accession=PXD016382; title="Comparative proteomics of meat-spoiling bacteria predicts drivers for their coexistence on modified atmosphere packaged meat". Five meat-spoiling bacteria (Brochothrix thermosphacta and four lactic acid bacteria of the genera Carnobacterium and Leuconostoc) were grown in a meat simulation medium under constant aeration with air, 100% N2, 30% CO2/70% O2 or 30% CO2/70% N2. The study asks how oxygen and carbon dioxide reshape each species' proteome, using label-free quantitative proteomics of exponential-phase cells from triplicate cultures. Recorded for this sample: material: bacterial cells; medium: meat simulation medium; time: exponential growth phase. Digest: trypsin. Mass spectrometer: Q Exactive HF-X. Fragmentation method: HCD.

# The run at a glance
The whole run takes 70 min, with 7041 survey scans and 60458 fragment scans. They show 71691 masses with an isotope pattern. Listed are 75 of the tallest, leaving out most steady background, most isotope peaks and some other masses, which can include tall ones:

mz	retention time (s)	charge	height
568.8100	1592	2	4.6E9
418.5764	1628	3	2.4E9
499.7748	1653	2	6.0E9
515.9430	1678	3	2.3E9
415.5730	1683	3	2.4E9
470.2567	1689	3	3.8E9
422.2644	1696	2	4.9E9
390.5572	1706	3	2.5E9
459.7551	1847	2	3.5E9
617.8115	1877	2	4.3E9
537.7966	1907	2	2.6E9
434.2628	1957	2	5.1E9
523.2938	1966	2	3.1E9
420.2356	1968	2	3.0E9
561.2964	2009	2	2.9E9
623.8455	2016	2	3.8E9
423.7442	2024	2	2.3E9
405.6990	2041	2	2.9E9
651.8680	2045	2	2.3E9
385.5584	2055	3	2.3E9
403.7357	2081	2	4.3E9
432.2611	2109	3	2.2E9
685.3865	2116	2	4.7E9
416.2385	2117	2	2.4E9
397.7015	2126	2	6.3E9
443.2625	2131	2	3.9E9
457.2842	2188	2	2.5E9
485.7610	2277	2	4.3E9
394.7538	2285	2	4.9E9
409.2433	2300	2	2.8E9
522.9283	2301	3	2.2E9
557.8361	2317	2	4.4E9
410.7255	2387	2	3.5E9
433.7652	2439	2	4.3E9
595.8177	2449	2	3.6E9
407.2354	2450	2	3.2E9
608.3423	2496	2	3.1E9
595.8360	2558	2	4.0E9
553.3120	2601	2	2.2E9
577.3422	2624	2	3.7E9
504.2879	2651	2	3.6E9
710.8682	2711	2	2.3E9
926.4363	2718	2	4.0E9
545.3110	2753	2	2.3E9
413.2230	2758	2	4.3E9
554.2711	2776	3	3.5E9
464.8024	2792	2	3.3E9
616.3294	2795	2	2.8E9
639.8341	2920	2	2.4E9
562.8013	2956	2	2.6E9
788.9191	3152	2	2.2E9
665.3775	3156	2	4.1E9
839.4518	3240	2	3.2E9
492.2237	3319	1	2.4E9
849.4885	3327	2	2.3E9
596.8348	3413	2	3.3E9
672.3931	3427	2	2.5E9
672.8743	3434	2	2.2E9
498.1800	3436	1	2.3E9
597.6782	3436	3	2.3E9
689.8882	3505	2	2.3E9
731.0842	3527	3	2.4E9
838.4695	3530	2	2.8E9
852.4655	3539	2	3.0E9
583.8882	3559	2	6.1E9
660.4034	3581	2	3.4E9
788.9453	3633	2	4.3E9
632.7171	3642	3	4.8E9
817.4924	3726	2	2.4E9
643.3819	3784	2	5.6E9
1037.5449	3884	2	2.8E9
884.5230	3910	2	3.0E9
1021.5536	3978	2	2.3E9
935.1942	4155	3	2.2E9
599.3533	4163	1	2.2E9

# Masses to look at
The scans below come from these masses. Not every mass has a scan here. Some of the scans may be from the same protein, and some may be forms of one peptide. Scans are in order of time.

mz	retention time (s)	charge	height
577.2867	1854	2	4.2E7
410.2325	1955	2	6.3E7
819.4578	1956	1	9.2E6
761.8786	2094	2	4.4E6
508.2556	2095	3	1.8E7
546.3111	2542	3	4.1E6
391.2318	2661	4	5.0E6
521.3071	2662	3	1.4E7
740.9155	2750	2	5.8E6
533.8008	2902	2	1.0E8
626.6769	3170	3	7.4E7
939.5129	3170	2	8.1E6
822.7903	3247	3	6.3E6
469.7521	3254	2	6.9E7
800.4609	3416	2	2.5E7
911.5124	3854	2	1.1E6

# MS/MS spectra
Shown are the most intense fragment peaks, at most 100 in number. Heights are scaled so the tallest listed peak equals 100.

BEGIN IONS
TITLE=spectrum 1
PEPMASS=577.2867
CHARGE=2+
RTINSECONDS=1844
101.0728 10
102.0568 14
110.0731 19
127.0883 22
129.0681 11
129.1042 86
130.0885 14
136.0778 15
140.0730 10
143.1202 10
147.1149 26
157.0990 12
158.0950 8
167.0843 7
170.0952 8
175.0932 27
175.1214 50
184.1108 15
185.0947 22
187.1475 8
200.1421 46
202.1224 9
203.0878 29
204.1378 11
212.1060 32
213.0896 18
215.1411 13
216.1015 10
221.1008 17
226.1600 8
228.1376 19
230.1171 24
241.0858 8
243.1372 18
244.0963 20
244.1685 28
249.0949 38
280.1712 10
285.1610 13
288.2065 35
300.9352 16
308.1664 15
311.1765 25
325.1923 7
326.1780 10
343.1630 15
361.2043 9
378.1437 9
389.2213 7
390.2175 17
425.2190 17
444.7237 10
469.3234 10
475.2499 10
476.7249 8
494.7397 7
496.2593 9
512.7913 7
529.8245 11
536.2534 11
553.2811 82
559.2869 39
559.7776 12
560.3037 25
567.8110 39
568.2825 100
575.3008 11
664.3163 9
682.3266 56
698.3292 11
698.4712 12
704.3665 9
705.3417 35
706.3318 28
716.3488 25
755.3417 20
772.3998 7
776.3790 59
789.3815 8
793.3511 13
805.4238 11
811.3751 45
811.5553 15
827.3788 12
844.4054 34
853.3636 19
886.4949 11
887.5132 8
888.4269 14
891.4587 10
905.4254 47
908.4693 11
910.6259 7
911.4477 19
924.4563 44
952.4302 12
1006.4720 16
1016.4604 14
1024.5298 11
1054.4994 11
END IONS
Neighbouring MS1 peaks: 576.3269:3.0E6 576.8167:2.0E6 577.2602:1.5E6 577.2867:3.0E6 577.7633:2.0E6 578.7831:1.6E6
Fragment ions: 568.2825 precursor-H2O(2+), 553.2811 y_5, 682.3266 y_6, 175.1214 y_1, 811.3751 y_7, 924.4563 y_8, 212.1060 b_2-H2O, 230.1171 b_2, 213.0896 b_2-NH3, 425.2190 y_3, 136.0778 Imm-Y, 102.0568 Imm-E, 536.2534 y_5-NH3, 101.0728 a_1, 326.1780 b_3-NH3, 216.1015 internal GAS, 496.2593 y_4, 202.1224 a_2, 664.3163 y_6-H2O, 158.0950 y_1-NH3, 325.1923 b_3-H2O
Top hit: QTLEEGASYR, probability 99%
Source protein: UDP-N-acetylenolpyruvoylglucosamine reductase (murB, A0A2X0PYL0)

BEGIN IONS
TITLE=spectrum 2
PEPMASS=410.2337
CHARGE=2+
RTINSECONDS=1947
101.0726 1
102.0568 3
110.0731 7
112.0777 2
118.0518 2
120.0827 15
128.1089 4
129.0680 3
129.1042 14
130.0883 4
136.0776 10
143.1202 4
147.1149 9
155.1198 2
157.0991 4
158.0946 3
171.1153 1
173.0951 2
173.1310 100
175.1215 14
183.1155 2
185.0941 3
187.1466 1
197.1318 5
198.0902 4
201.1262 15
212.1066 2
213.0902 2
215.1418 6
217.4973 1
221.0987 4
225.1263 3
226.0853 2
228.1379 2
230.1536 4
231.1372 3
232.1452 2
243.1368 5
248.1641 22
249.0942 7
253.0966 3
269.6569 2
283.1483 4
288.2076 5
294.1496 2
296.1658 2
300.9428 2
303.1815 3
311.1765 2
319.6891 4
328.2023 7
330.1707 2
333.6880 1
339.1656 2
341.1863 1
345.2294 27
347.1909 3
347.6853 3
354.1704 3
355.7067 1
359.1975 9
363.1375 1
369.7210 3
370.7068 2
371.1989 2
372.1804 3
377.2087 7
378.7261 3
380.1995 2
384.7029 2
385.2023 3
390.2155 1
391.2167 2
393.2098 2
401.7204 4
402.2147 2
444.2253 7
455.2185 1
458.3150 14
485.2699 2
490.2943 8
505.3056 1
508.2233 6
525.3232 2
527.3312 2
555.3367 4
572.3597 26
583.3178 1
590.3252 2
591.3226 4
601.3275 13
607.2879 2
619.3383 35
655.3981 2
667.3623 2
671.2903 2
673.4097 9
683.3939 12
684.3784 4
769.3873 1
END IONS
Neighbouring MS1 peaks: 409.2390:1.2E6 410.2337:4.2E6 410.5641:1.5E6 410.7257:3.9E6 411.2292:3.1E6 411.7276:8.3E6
Fragment ions: 173.1310 a_2, 619.3383 y_5, 248.1641 y_2, 201.1262 b_2, 129.1042 y_1-H2O, 601.3275 y_5-H2O, 359.1975 y_3-H2O, 147.1149 y_1, 490.2943 y_4, 377.2087 y_3, 130.0883 y_1-NH3, 401.7204 precursor-NH3(2+), 230.1536 y_2-H2O, 102.0568 Imm-E, 372.1804 internal EIE, 231.1372 y_2-NH3, 354.1704 internal EIE-H2O, 485.2699 internal IEIE, 183.1155 b_2-H2O, 330.1707 b_3
Top hit: SIEIETK, probability 95%
Source protein: Asp23/Gls24 family envelope stress response protein (CNY62_11820, A0A1D2JXP4)
Probably co-isolated: M[+15.9949]TNLGIR, charge 2, m/z 410.73; its peaks: 175.1215 y_1, 249.0942 b_2, 288.2076 y_2, 345.2294 y_3, 363.1375 b_3, 458.3150 y_4, 572.3597 y_5, 673.4097 y_6

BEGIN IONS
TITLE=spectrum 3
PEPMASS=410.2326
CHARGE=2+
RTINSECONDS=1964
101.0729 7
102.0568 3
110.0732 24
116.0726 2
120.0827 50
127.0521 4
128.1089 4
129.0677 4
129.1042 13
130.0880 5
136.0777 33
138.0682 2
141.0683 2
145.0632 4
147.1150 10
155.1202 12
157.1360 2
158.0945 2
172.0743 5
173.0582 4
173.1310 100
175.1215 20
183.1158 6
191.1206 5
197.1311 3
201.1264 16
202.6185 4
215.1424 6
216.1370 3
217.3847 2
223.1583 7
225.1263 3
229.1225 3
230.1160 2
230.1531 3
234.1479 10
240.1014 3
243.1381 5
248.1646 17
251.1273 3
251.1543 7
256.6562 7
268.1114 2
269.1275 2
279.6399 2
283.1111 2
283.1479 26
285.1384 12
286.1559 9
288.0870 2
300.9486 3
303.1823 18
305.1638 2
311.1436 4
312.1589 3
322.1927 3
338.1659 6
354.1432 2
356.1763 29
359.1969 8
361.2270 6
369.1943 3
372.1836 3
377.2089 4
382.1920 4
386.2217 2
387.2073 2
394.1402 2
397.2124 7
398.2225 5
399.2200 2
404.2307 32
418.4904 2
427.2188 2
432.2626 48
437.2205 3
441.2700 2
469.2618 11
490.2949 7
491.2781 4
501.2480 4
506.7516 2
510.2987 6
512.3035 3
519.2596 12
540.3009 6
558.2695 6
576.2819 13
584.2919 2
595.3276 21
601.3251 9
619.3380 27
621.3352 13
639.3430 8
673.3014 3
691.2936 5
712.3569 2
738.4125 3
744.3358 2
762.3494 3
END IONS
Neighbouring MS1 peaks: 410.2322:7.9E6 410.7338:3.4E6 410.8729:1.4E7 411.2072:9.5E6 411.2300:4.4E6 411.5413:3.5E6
The same precursor as scan 2 and at about the same time. Recurring here: that scan's b_2, y_1, y_2, y_3, y_4 and y_5.
Fragment ions: 173.1310 a_2, 619.3380 y_5, 248.1646 y_2, 201.1264 b_2, 129.1042 y_1-H2O, 147.1150 y_1, 601.3251 y_5-H2O, 359.1969 y_3-H2O, 490.2949 y_4, 183.1158 b_2-H2O, 130.0880 y_1-NH3, 377.2089 y_3, 230.1531 y_2-H2O, 372.1836 internal EIE, 102.0568 Imm-E, 312.1589 b_3-H2O
Top hit: SIEIETK, probability 95%
Source protein: Asp23/Gls24 family envelope stress response protein (CNY62_11820, A0A1D2JXP4)

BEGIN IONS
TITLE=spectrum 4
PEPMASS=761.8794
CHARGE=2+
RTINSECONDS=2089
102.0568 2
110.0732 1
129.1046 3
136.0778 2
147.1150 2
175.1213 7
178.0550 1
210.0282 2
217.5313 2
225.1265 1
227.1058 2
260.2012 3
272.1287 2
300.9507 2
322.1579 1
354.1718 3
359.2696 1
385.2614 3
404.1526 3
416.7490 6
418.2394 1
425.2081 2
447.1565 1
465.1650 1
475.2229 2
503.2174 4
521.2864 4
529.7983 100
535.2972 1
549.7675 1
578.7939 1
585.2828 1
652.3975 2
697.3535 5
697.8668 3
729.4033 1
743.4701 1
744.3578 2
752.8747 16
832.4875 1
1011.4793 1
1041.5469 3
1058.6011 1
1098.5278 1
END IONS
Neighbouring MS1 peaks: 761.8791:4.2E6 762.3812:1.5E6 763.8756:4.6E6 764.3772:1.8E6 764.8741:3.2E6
Fragment ions: 529.7983 y_9(2+), 752.8747 precursor-H2O(2+), 175.1213 y_1, 416.7490 y_7(2+), 697.3535 y_12(2+), 521.2864 y_9-NH3(2+), 385.2614 y_3, 136.0778 Imm-Y, 652.3975 y_6-NH3, 102.0568 a_1, 227.1058 internal PE, 465.1650 b_4, 832.4875 y_7, 447.1565 b_4-H2O, 578.7939 y_10-NH3(2+)
Top hit: EGYDPEYGARPIR, probability 90%
Source protein: ATP-dependent Clp protease ATP-binding subunit (CNY62_06330, A0A1D2KCM1)

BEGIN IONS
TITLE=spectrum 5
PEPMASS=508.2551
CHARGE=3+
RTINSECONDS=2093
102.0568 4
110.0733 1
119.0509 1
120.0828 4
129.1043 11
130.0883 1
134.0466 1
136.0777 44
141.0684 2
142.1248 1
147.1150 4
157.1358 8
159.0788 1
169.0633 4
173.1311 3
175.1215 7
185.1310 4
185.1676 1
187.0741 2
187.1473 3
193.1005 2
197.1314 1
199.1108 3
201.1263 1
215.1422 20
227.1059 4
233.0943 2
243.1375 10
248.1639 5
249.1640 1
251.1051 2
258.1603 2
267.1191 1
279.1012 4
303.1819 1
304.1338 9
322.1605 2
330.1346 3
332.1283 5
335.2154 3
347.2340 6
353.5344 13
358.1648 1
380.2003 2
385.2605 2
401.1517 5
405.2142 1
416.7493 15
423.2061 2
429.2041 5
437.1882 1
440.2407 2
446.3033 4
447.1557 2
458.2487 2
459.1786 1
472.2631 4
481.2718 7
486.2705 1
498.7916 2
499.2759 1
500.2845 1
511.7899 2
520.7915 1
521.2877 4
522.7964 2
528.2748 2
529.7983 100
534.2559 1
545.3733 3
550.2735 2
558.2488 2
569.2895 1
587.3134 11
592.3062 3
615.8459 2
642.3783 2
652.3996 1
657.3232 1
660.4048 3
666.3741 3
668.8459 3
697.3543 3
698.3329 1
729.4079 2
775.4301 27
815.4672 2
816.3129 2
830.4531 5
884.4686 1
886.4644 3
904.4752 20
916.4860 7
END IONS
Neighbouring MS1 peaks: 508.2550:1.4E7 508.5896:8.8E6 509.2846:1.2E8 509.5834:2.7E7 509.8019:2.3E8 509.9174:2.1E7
Same neutral mass as scan 4, at another charge and at about the same time. The peaks in common include scan 4's y_1, y_3, y_7(2+), y_9(2+) and y_12(2+).
Fragment ions: 529.7983 y_9(2+), 136.0777 Imm-Y, 416.7493 y_7(2+), 587.3134 y_10(2+), 481.2718 y_8(2+), 175.1215 y_1, 332.1283 b_3-H2O, 279.1012 internal YD, 521.2877 y_9-NH3(2+), 169.0633 b_2-H2O, 102.0568 a_1, 227.1059 internal PE, 472.2631 y_8-H2O(2+), 697.3543 y_12(2+), 668.8459 y_11(2+), 335.2154 y_6(2+), 199.1108 internal PE-CO, 385.2605 y_3, 815.4672 y_7-NH3, 447.1557 b_4-H2O, 187.0741 b_2, 251.1051 internal YD-CO, 652.3996 y_6-NH3, 520.7915 y_9-H2O(2+), 159.0788 a_2
Top hit: EGYDPEYGARPIR, probability 99%
Source protein: ATP-dependent Clp protease ATP-binding subunit (CNY62_06330, A0A1D2KCM1)

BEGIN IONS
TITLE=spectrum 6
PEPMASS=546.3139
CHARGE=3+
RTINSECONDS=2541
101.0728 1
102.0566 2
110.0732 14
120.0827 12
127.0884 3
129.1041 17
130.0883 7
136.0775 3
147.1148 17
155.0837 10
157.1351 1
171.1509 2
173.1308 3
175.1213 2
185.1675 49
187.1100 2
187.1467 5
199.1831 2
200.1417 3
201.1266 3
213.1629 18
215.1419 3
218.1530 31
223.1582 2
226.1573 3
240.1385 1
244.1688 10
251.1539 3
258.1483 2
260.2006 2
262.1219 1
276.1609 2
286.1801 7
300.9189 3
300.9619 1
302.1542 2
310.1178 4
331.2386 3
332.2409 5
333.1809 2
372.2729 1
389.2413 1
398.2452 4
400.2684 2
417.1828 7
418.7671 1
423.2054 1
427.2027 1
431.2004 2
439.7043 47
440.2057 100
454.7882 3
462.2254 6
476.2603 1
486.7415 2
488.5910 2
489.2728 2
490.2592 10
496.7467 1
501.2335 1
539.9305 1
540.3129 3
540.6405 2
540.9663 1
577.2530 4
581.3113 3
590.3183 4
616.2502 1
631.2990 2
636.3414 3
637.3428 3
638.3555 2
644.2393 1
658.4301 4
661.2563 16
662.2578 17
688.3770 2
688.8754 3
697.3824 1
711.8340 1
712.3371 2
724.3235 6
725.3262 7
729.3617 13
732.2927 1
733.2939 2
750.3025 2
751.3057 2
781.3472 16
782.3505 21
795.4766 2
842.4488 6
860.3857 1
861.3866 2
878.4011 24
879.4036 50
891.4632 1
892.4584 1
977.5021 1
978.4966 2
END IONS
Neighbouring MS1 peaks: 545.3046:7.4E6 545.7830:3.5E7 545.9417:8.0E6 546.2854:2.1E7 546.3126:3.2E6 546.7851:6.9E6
Fragment ions: 147.1148 y_1, 129.1041 y_1-H2O, 110.0732 Imm-H, 729.3617 b_6, 490.2592 b_8(2+), 244.1688 y_2, 130.0883 y_1-NH3, 842.4488 b_7, 398.2452 y_7(2+), 590.3183 b_10(2+), 540.3129 precursor-H2O(3+), 454.7882 y_8(2+), 581.3113 b_10-H2O(2+), 127.0884 b_2-NH3(2+), 226.1573 y_2-H2O, 688.8754 b_12-NH3(2+), 688.3770 b_12-H2O(2+), 540.6405 precursor-NH3(3+), 712.3371 b_6-NH3, 795.4766 y_7, 102.0566 Imm-E, 697.3824 b_12(2+), 101.0728 Imm-Q, 389.2413 y_7-H2O(2+)
Top hit: RLSEQDIHISLTPK, probability 90%
Source protein: ATP-dependent Clp protease ATP-binding subunit (CNY62_06330, A0A1D2KCM1)
Probably co-isolated: VLPGFDEDAK, charge 2, m/z 545.78; its peaks: 213.1629 b_2, 218.1530 y_2, 333.1809 y_3, 462.2254 y_4, 577.2530 y_5, 724.3235 y_6, 781.3472 y_7, 878.4011 y_8

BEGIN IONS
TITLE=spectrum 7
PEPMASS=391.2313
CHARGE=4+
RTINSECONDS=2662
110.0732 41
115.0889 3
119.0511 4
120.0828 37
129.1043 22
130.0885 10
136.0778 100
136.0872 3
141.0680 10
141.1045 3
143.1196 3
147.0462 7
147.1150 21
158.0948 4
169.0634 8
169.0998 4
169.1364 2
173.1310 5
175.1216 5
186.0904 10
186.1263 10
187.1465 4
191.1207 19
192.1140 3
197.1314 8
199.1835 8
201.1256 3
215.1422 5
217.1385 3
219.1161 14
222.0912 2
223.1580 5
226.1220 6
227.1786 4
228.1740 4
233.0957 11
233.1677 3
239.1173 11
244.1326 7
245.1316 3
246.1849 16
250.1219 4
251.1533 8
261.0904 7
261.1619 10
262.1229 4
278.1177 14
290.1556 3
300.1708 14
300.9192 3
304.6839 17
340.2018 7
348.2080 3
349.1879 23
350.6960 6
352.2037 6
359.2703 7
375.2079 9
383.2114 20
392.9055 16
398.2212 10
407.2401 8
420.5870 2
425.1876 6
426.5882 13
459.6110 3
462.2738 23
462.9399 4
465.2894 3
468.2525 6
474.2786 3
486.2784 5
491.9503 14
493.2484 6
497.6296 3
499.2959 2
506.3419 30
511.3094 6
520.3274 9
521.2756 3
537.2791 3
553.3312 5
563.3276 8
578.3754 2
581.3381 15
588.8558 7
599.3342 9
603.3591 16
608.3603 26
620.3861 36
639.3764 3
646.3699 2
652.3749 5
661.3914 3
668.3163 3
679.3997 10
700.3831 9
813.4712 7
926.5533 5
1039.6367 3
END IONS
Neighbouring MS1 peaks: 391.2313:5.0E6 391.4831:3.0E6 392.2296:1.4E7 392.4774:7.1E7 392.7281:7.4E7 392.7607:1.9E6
Fragment ions: 110.0732 Imm-H, 462.2738 y_4, 349.1879 y_3, 392.9055 y_10(3+), 300.1708 y_5(2+), 426.5882 y_11(3+), 186.0904 b_2, 599.3342 y_5, 700.3831 y_6, 520.3274 y_9(2+), 407.2401 y_7(2+), 169.0634 b_2-NH3, 588.8558 y_10(2+), 813.4712 y_7, 350.6960 y_6(2+), 352.2037 internal THL, 175.1216 y_1, 926.5533 y_8, 158.0948 a_2, 459.6110 y_12(3+), 639.3764 y_11(2+), 1039.6367 y_9, 465.2894 internal THLI, 497.6296 y_13(3+)
Top hit: ANVTHLILTHISSR, probability 99%
Source protein: Ribonuclease Z (rnz, A0A1D2LRT5)

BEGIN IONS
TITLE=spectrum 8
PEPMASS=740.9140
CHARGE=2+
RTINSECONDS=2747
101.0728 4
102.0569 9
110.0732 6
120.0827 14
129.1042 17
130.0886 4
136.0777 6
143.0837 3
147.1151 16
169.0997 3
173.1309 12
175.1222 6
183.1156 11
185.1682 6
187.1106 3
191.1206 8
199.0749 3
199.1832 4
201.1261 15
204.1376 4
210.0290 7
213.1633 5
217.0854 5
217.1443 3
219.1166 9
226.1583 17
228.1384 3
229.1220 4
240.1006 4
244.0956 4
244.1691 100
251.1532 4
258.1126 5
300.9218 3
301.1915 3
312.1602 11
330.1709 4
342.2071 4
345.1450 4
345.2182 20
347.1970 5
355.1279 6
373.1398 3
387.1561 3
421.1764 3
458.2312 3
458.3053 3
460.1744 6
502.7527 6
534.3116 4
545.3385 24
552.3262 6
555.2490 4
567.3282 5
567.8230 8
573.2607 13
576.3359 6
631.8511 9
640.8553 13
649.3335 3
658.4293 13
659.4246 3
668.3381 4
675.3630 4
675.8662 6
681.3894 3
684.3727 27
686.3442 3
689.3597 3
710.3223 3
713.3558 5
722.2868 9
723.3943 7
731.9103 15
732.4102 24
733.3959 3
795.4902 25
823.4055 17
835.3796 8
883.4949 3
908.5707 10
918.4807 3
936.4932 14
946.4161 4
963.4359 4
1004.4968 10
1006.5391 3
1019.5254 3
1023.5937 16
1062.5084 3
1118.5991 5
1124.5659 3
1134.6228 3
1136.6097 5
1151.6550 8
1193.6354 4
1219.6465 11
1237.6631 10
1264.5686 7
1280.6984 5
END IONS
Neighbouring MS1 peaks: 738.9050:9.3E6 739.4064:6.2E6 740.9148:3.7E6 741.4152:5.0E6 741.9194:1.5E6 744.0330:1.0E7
Compared with scan 6, this peptide measures about 156.11 Da lighter. Shared peaks include that scan's y_1, y_2 and y_7. Shifted by that mass: that scan's b_6 to 573.2607 (b_5 here), b_7 to 686.3442 (b_6 here).
Fragment ions: 244.1691 y_2, 684.3727 y_12(2+), 795.4902 y_7, 732.4102 precursor-H2O(2+) isotope, 545.3385 y_5, 345.2182 y_3, 823.4055 b_7, 226.1583 y_2-H2O, 129.1042 y_1-H2O, 1023.5937 y_9, 147.1151 y_1, 731.9103 precursor-H2O(2+), 201.1261 b_2, 936.4932 b_8, 658.4293 y_6, 573.2607 b_5, 640.8553 y_11(2+), 173.1309 a_2, 1219.6465 b_11-H2O, 183.1156 b_2-H2O, 312.1602 b_3-H2O, 1237.6631 b_11, 908.5707 y_8, 102.0569 Imm-E, 631.8511 y_11-H2O(2+), 567.8230 y_10-NH3(2+), 1151.6550 y_10, 675.8662 y_12-H2O(2+) isotope, 576.3359 y_10(2+), 355.1279 internal EQD-H2O, 110.0732 Imm-H, 460.1744 internal SEQD, 1280.6984 y_11, 1136.6097 b_10, 567.3282 y_10-H2O(2+), 258.1126 internal EQ, 1118.5991 b_10-H2O, 217.0854 internal SE, 668.3381 b_6-H2O, 240.1006 internal EQ-H2O, 675.3630 y_12-H2O(2+), 130.0886 y_1-NH3, 555.2490 b_5-H2O, 251.1532 internal IH, 244.0956 internal QD, 101.0728 Imm-Q, 345.1450 internal SEQ, 229.1220 internal DI, 330.1709 b_3, 686.3442 b_6, 373.1398 internal EQD, 1134.6228 y_10-NH3, 199.0749 internal SE-H2O, 458.2312 b_4, 458.3053 y_4, 918.4807 b_8-H2O
Top hit: LSEQDIHISLTPK, probability 99%
Source protein: ATP-dependent Clp protease ATP-binding subunit (CNY62_06330, A0A1D2KCM1)

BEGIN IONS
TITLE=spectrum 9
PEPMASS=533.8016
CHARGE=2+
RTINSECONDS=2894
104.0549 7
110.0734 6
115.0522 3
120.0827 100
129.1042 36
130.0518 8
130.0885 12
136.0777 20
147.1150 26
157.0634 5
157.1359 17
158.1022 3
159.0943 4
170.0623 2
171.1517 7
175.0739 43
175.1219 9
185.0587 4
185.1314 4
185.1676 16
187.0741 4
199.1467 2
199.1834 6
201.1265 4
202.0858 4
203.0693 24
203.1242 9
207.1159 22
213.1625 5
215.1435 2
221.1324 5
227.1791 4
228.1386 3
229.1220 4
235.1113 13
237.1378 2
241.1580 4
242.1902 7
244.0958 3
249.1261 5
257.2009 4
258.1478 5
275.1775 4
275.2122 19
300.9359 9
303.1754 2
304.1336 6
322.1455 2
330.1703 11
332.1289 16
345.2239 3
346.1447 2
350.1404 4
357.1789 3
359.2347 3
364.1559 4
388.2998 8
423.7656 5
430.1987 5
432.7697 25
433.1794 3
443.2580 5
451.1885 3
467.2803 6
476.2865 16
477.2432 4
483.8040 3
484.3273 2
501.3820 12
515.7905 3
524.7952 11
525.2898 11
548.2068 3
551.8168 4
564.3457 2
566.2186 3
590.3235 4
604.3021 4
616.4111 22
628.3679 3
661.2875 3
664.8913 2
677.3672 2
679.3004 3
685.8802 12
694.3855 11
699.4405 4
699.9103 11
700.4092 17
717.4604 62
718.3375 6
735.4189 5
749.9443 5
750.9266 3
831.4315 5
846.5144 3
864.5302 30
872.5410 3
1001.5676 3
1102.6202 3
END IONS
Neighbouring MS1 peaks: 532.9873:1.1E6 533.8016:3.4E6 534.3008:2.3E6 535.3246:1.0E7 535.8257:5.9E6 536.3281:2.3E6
Fragment ions: 120.0827 Imm-F, 717.4604 y_6, 175.0739 a_2, 129.1042 y_1-H2O, 864.5302 y_7, 147.1150 y_1, 432.7697 y_7(2+), 203.0693 b_2, 616.4111 y_5, 207.1159 internal SF-CO, 275.2122 y_2, 332.1289 b_3-H2O, 476.2865 y_8(2+), 235.1113 internal SF, 130.0885 y_1-NH3, 501.3820 y_4, 524.7952 precursor-H2O(2+), 525.2898 precursor-NH3(2+), 330.1703 internal TDL, 388.2998 y_3, 242.1902 internal LK, 199.1834 internal LL-CO, 467.2803 y_8-H2O(2+), 249.1261 internal FT, 221.1324 internal FT-CO, 443.2580 internal TDLL, 423.7656 y_7-H2O(2+), 350.1404 b_3, 201.1265 internal DL-CO, 364.1559 internal FTD, 257.2009 y_2-H2O, 227.1791 internal LL, 229.1220 internal DL, 185.0587 b_2-H2O, 477.2432 internal FTDL, 451.1885 b_4, 548.2068 b_5-H2O, 359.2347 y_6(2+), 846.5144 y_7-H2O, 433.1794 b_4-H2O, 679.3004 b_6, 566.2186 b_5, 661.2875 b_6-H2O, 346.1447 internal FTD-H2O, 322.1455 a_3
Top hit: DSFTDLLKK, probability 99%
Source protein: Asp23/Gls24 family envelope stress response protein (CNY62_11820, A0A1D2JXP4)

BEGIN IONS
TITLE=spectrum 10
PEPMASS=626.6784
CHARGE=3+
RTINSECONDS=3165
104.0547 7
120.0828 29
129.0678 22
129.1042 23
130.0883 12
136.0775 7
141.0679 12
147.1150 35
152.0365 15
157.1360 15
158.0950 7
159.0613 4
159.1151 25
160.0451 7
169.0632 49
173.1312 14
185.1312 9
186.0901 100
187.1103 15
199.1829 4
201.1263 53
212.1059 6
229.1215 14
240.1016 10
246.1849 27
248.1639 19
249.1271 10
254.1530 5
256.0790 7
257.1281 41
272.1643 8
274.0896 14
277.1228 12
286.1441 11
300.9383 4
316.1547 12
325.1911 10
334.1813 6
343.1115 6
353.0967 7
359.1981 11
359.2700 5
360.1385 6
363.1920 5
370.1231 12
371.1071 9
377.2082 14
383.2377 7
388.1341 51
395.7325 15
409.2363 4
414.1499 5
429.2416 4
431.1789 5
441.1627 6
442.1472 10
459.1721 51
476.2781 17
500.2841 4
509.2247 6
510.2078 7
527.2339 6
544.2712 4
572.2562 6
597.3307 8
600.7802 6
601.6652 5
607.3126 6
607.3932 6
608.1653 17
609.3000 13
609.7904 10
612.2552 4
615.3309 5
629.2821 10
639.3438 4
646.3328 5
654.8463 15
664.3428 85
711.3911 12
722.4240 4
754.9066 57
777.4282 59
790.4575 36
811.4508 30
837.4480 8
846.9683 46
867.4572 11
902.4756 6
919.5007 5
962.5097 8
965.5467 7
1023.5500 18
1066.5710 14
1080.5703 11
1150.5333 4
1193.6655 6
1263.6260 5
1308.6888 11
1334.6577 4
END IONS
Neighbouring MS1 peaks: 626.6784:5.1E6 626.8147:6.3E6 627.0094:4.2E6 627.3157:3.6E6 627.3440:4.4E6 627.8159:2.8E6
Fragment ions: 186.0901 b_2, 754.9066 y_13(2+), 169.0632 b_2-NH3, 846.9683 y_15(2+), 257.1281 b_3, 147.1150 y_1, 811.4508 y_14(2+), 120.0828 Imm-F, 246.1849 y_2, 129.1042 y_1-H2O, 654.8463 y_11(2+), 711.3911 y_12(2+), 316.1547 internal SID, 130.0883 y_1-NH3, 1080.5703 y_9, 1308.6888 y_11, 240.1016 b_3-NH3, 837.4480 y_7, 597.3307 y_10(2+), 272.1643 internal AIS, 158.0950 a_2, 965.5467 y_8, 1193.6655 y_10, 607.3932 y_5, 359.2700 y_3, 254.1530 internal AIS-H2O, 646.3328 y_11-NH3(2+), 722.4240 y_6, 429.2416 internal ISID
Top hit: GQAISIDLDKDDTFIVK, probability 99%
Source protein: ATP-dependent Clp protease ATP-binding subunit (CNY62_06330, A0A1D2KCM1)
Probably co-isolated: SVFEPFQTGIK, charge 2, m/z 626.84; its peaks: 187.1103 b_2, 334.1813 b_3, 790.4575 y_7, 919.5007 y_8, 1066.5710 y_9

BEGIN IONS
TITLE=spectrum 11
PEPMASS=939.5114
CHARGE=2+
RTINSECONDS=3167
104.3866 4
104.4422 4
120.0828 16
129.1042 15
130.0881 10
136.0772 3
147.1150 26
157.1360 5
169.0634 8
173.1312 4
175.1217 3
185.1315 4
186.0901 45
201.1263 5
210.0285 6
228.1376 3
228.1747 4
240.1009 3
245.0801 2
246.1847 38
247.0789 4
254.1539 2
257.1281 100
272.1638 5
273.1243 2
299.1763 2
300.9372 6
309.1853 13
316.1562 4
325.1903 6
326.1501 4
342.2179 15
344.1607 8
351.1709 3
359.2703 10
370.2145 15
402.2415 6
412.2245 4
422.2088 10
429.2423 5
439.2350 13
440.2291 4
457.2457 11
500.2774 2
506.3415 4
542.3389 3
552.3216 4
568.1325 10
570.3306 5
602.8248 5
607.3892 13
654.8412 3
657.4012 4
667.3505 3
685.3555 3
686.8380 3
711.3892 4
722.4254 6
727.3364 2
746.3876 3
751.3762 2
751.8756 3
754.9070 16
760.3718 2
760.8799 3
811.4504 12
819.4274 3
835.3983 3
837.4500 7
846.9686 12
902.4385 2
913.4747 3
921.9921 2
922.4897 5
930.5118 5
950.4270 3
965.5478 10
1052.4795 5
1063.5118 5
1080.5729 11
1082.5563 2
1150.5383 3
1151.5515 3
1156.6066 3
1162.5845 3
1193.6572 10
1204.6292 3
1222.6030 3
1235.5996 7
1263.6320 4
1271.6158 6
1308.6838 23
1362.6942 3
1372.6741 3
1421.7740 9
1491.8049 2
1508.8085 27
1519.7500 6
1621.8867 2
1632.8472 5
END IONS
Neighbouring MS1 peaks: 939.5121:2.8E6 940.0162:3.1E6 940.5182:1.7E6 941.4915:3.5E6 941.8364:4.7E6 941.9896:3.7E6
The same neutral mass as scan 10, at another charge and at about the same time. Shared peaks include that scan's y_9, y_10, y_11, y_11(2+), y_12(2+), y_13(2+), y_14(2+) and y_15(2+).
Fragment ions: 257.1281 b_3, 186.0901 b_2, 246.1847 y_2, 1508.8085 y_13, 147.1150 y_1, 1308.6838 y_11, 120.0828 Imm-F, 754.9070 y_13(2+), 370.2145 b_4, 129.1042 y_1-H2O, 342.2179 a_4, 607.3892 y_5, 439.2350 b_5-H2O, 811.4504 y_14(2+), 846.9686 y_15(2+), 1080.5729 y_9, 457.2457 b_5, 1193.6572 y_10, 359.2703 y_3, 130.0881 y_1-NH3, 965.5478 y_8, 1421.7740 y_12, 169.0634 b_2-NH3, 837.4500 y_7, 722.4254 y_6, 1519.7500 b_14, 201.1263 internal IS, 930.5118 precursor-H2O(2+), 429.2423 internal ISID, 570.3306 b_6, 1632.8472 b_15, 272.1638 internal AIS, 157.1360 internal AI-CO, 552.3216 b_6-H2O, 228.1747 y_2-H2O, 316.1562 internal SID, 185.1315 internal AI, 173.1312 internal IS-CO, 506.3415 y_4, 711.3892 y_12(2+), 685.3555 b_7, 654.8412 y_11(2+), 686.8380 b_13(2+), 760.8799 b_14(2+) isotope, 240.1009 b_3-NH3, 667.3505 b_7-H2O, 1156.6066 b_11, 751.8756 b_14-H2O(2+) isotope, 1372.6741 b_13, 746.3876 y_13-NH3(2+), 913.4747 b_9, 542.3389 a_6, 760.3718 b_14(2+), 254.1539 internal AIS-H2O, 751.3762 b_14-H2O(2+), 1621.8867 y_14
Top hit: GQAISIDLDKDDTFIVK, probability 99%
Source protein: ATP-dependent Clp protease ATP-binding subunit (CNY62_06330, A0A1D2KCM1)

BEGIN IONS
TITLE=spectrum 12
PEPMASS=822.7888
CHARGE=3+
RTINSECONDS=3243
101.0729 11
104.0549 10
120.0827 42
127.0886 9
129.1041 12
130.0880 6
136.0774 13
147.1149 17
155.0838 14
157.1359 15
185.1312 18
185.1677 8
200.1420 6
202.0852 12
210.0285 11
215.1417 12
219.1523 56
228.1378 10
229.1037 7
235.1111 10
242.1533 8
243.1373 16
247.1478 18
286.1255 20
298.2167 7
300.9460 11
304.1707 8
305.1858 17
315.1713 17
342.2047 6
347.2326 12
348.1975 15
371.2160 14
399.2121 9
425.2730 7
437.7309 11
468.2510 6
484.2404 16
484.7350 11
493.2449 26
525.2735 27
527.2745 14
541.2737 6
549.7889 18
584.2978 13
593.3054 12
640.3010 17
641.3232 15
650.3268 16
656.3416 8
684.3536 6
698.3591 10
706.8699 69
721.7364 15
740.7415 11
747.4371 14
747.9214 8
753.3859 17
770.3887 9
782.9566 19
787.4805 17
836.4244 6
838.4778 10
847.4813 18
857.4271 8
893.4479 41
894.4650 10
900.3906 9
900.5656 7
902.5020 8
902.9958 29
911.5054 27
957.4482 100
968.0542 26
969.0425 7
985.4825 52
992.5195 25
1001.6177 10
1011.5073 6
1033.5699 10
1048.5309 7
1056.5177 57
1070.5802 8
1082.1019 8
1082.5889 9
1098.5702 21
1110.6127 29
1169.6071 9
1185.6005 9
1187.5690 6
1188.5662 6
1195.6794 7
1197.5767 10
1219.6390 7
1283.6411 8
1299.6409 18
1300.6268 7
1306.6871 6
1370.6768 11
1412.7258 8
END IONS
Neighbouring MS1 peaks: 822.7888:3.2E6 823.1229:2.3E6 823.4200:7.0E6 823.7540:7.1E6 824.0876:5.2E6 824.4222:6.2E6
Fragment ions: 219.1523 a_2, 120.0827 Imm-F, 1110.6127 y_22(2+), 902.9958 y_18-NH3(2+), 911.5054 y_18(2+), 968.0542 y_19(2+), 286.1255 internal GPM, 782.9566 y_16(2+), 847.4813 y_17(2+), 247.1478 b_2, 315.1713 internal QVS, 787.4805 y_8, 147.1149 y_1, 721.7364 y_21(3+), 747.4371 y_15(2+), 129.1041 y_1-H2O, 347.2326 y_3, 215.1417 y_4-NH3(2+), 740.7415 y_22(3+), 101.0729 Imm-Q, 104.0549 Imm-M, 1033.5699 y_20(2+), 228.1378 internal IGG, 1001.6177 y_10, 838.4778 y_17-H2O(2+), 399.2121 internal GPMI, 1082.1019 y_21(2+), 242.1533 internal AGL, 902.5020 y_18-H2O(2+), 304.1707 b_3, 900.5656 y_9, 130.0880 y_1-NH3
Top hit: FVGPMIQEAGLQGHTIGGVQVSLK, probability 99%
Source protein: UDP-N-acetylenolpyruvoylglucosamine reductase (murB, A0A2X0PYL0)

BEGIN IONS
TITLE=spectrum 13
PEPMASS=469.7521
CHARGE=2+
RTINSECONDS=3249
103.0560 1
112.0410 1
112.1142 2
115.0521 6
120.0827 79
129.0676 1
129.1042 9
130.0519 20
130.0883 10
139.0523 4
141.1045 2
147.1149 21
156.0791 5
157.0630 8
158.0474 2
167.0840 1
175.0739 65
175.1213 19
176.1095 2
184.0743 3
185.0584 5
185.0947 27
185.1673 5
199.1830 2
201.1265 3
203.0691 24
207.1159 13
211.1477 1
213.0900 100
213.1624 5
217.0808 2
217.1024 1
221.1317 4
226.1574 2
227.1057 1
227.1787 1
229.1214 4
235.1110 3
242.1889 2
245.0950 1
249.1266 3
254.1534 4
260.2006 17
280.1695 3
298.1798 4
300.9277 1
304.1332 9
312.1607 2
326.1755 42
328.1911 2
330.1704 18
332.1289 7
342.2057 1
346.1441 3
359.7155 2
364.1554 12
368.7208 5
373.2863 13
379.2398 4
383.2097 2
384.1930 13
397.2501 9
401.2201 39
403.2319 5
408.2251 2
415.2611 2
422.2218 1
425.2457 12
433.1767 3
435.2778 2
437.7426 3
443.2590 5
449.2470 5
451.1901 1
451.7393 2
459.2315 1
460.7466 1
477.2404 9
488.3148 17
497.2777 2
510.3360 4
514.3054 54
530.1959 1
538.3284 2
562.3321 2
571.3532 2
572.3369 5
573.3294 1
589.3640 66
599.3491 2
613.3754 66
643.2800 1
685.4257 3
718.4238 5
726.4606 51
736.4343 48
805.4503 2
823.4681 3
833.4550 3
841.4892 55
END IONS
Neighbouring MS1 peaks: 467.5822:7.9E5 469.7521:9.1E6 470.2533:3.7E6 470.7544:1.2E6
Against scan 9, the neutral mass is about 128.10 Da lighter. The peaks in common include scan 9's b_2, b_4 and y_1. Shifted by that mass: that scan's y_3 to 260.2006 (y_2 here), y_4 to 373.2863 (y_3 here), y_5 to 488.3148 (y_4 here), y_6 to 589.3640 (y_5 here), y_7 to 736.4343 (y_6 here).
Fragment ions: 120.0827 Imm-F, 589.3640 y_5, 175.0739 a_2, 736.4343 y_6, 203.0691 b_2, 147.1149 y_1, 330.1704 internal TDL, 488.3148 y_4, 260.2006 y_2, 373.2863 y_3, 364.1554 internal FTD, 130.0883 y_1-NH3, 129.1042 y_1-H2O, 477.2404 internal FTDL, 332.1289 b_3-H2O, 572.3369 y_5-NH3, 368.7208 y_6(2+), 185.0584 b_2-H2O, 718.4238 y_6-H2O, 403.2319 y_7-H2O(2+), 443.2590 internal TDLL, 823.4681 y_7, 346.1441 internal FTD-H2O, 433.1767 b_4-H2O, 242.1889 y_2-H2O, 571.3532 y_5-H2O, 359.7155 y_6-H2O(2+), 805.4503 y_7-H2O, 312.1607 internal TDL-H2O, 342.2057 internal DLL, 460.7466 precursor-H2O(2+), 451.1901 b_4
Top hit: DSFTDLLK, probability 99%
Source protein: Asp23/Gls24 family envelope stress response protein (CNY62_11820, A0A1D2JXP4)

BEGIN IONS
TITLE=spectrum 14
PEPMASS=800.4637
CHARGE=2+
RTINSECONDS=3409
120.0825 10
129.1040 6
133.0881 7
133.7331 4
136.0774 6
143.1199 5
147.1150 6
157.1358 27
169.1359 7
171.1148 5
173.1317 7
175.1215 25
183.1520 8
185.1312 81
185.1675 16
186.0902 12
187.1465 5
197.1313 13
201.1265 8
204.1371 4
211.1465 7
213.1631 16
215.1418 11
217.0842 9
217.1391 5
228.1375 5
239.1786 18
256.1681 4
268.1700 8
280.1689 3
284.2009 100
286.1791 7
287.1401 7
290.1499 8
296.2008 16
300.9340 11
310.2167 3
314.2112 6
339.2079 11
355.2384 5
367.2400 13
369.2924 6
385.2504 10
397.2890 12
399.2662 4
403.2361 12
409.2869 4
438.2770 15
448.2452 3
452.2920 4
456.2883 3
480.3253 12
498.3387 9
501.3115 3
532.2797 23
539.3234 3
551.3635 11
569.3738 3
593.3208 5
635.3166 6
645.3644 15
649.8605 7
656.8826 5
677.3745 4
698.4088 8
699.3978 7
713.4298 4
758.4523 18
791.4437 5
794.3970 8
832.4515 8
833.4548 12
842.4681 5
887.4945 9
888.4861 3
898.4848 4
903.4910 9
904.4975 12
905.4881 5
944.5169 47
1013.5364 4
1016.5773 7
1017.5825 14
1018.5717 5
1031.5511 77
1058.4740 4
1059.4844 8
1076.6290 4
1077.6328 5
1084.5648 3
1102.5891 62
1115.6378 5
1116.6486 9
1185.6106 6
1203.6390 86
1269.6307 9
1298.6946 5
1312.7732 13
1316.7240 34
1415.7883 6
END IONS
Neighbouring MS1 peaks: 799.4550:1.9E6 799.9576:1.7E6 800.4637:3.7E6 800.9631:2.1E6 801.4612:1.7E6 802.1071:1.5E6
Fragment ions: 284.2009 b_3, 1203.6390 y_11, 185.1312 b_2, 1031.5511 y_9, 1102.5891 y_10, 944.5169 y_8, 1316.7240 y_12, 157.1358 a_2, 175.1215 y_1, 532.2797 y_4, 758.4523 y_6, 213.1631 internal LV, 296.2008 internal VLT-H2O, 185.1675 internal LV-CO, 645.3644 y_5, 197.1313 internal LT-H2O, 397.2890 b_4, 403.2361 y_3, 480.3253 b_5-H2O, 215.1418 internal LT, 551.3635 b_6-H2O, 385.2504 internal VLTA, 887.4945 y_7, 498.3387 b_5, 268.1700 internal LTA-H2O, 290.1499 y_2, 699.3978 y_13-H2O(2+), 649.8605 y_12-H2O(2+), 286.1791 internal LTA, 314.2112 internal VLT, 1415.7883 y_13, 369.2924 a_4, 593.3208 y_11-H2O(2+), 187.1465 internal LT-CO, 842.4681 b_9, 713.4298 b_8, 1013.5364 y_9-H2O, 569.3738 b_6
Top hit: ALVLTASGELIELDR, probability 99%
Source protein: UDP-N-acetylenolpyruvoylglucosamine reductase (murB, A0A2X0PYL0)

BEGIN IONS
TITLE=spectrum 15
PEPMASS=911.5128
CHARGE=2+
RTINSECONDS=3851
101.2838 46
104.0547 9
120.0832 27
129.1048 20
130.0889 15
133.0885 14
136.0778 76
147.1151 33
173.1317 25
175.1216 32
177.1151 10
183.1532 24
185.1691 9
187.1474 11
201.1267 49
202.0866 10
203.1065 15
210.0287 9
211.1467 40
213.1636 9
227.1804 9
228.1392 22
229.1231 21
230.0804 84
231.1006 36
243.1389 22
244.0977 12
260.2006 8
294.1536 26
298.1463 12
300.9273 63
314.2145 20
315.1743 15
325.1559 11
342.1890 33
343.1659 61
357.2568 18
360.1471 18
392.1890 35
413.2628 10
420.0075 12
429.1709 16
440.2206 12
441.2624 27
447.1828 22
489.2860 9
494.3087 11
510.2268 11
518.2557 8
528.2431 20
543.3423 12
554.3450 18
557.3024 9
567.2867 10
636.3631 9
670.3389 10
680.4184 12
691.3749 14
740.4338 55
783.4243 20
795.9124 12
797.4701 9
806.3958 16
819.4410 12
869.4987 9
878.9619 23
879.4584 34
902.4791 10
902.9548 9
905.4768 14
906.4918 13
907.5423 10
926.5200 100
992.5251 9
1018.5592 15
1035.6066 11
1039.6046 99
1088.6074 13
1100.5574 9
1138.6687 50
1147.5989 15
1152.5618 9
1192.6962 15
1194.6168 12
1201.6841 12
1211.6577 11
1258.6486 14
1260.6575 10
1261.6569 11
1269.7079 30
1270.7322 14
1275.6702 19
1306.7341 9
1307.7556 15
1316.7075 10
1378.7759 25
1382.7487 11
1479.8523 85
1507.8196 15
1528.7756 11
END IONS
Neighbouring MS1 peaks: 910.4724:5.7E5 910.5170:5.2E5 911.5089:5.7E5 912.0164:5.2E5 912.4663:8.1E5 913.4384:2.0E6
Fragment ions: 926.5200 y_9, 1039.6046 y_10, 1479.8523 y_14, 230.0804 b_2, 343.1659 b_3, 740.4338 y_14(2+), 1138.6687 y_11, 342.1890 internal PLM, 175.1216 y_1, 1269.7079 y_12, 441.2624 internal PLMV, 783.4243 b_7, 554.3450 internal PLMVL, 315.1743 a_3, 298.1463 internal SN[-17.0265]L, 440.2206 b_4, 680.4184 y_6-H2O, 325.1559 b_3-H2O, 202.0866 a_2, 869.4987 y_8, 104.0547 Imm-M
Top hit: NDIPLMVLGNGSN[-17.0265]LIIR, probability 45% / NDIPLMVLGN[-17.0265]GSNLIIR, probability 20%
These differ only in where the modification sits.
Source protein: UDP-N-acetylenolpyruvoylglucosamine reductase (murB, A0A2X0PYL0), if the peptide is right

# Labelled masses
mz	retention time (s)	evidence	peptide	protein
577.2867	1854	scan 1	QTLEEGASYR	murB
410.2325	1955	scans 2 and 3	SIEIETK	Asp23/Gls24 family envelope stress response protein (A0A1D2JXP4)
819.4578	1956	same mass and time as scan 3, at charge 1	SIEIETK	Asp23/Gls24 family envelope stress response protein (A0A1D2JXP4)
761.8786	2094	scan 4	EGYDPEYGARPIR	ATP-dependent Clp protease ATP-binding subunit (A0A1D2KCM1)
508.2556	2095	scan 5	EGYDPEYGARPIR	ATP-dependent Clp protease ATP-binding subunit (A0A1D2KCM1)
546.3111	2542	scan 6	RLSEQDIHISLTPK	ATP-dependent Clp protease ATP-binding subunit (A0A1D2KCM1)
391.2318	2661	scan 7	ANVTHLILTHISSR	rnz
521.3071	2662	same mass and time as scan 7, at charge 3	ANVTHLILTHISSR	rnz
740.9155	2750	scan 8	LSEQDIHISLTPK	ATP-dependent Clp protease ATP-binding subunit (A0A1D2KCM1)
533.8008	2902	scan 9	DSFTDLLKK	Asp23/Gls24 family envelope stress response protein (A0A1D2JXP4)
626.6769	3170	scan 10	GQAISIDLDKDDTFIVK	ATP-dependent Clp protease ATP-binding subunit (A0A1D2KCM1)
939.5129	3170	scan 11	GQAISIDLDKDDTFIVK	ATP-dependent Clp protease ATP-binding subunit (A0A1D2KCM1)
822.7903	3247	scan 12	FVGPMIQEAGLQGHTIGGVQVSLK	murB
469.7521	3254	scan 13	DSFTDLLK	Asp23/Gls24 family envelope stress response protein (A0A1D2JXP4)
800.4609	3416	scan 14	ALVLTASGELIELDR	murB
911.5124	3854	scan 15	NDIPLMVLGNGSN[-17.0265]LIIR (only a guess)	murB, if the peptide is right

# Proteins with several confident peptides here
- Scans 1, 12 and 14: 3 peptides of UDP-N-acetylenolpyruvoylglucosamine reductase (murB, A0A2X0PYL0). These scans cover residues 153-177 and 236-259 of its 307 residues. Scan 15 may belong here too.
- Scans 2, 3, 9 and 13: 3 peptides of Asp23/Gls24 family envelope stress response protein (CNY62_11820, A0A1D2JXP4). These scans cover residues 2-8 and 44-52 of its 120 residues.
- Scans 4, 5, 6, 8, 10 and 11: 4 peptides of ATP-dependent Clp protease ATP-binding subunit (CNY62_06330, A0A1D2KCM1). These scans cover residues 732-745, 753-765 and 788-804 of its 833 residues.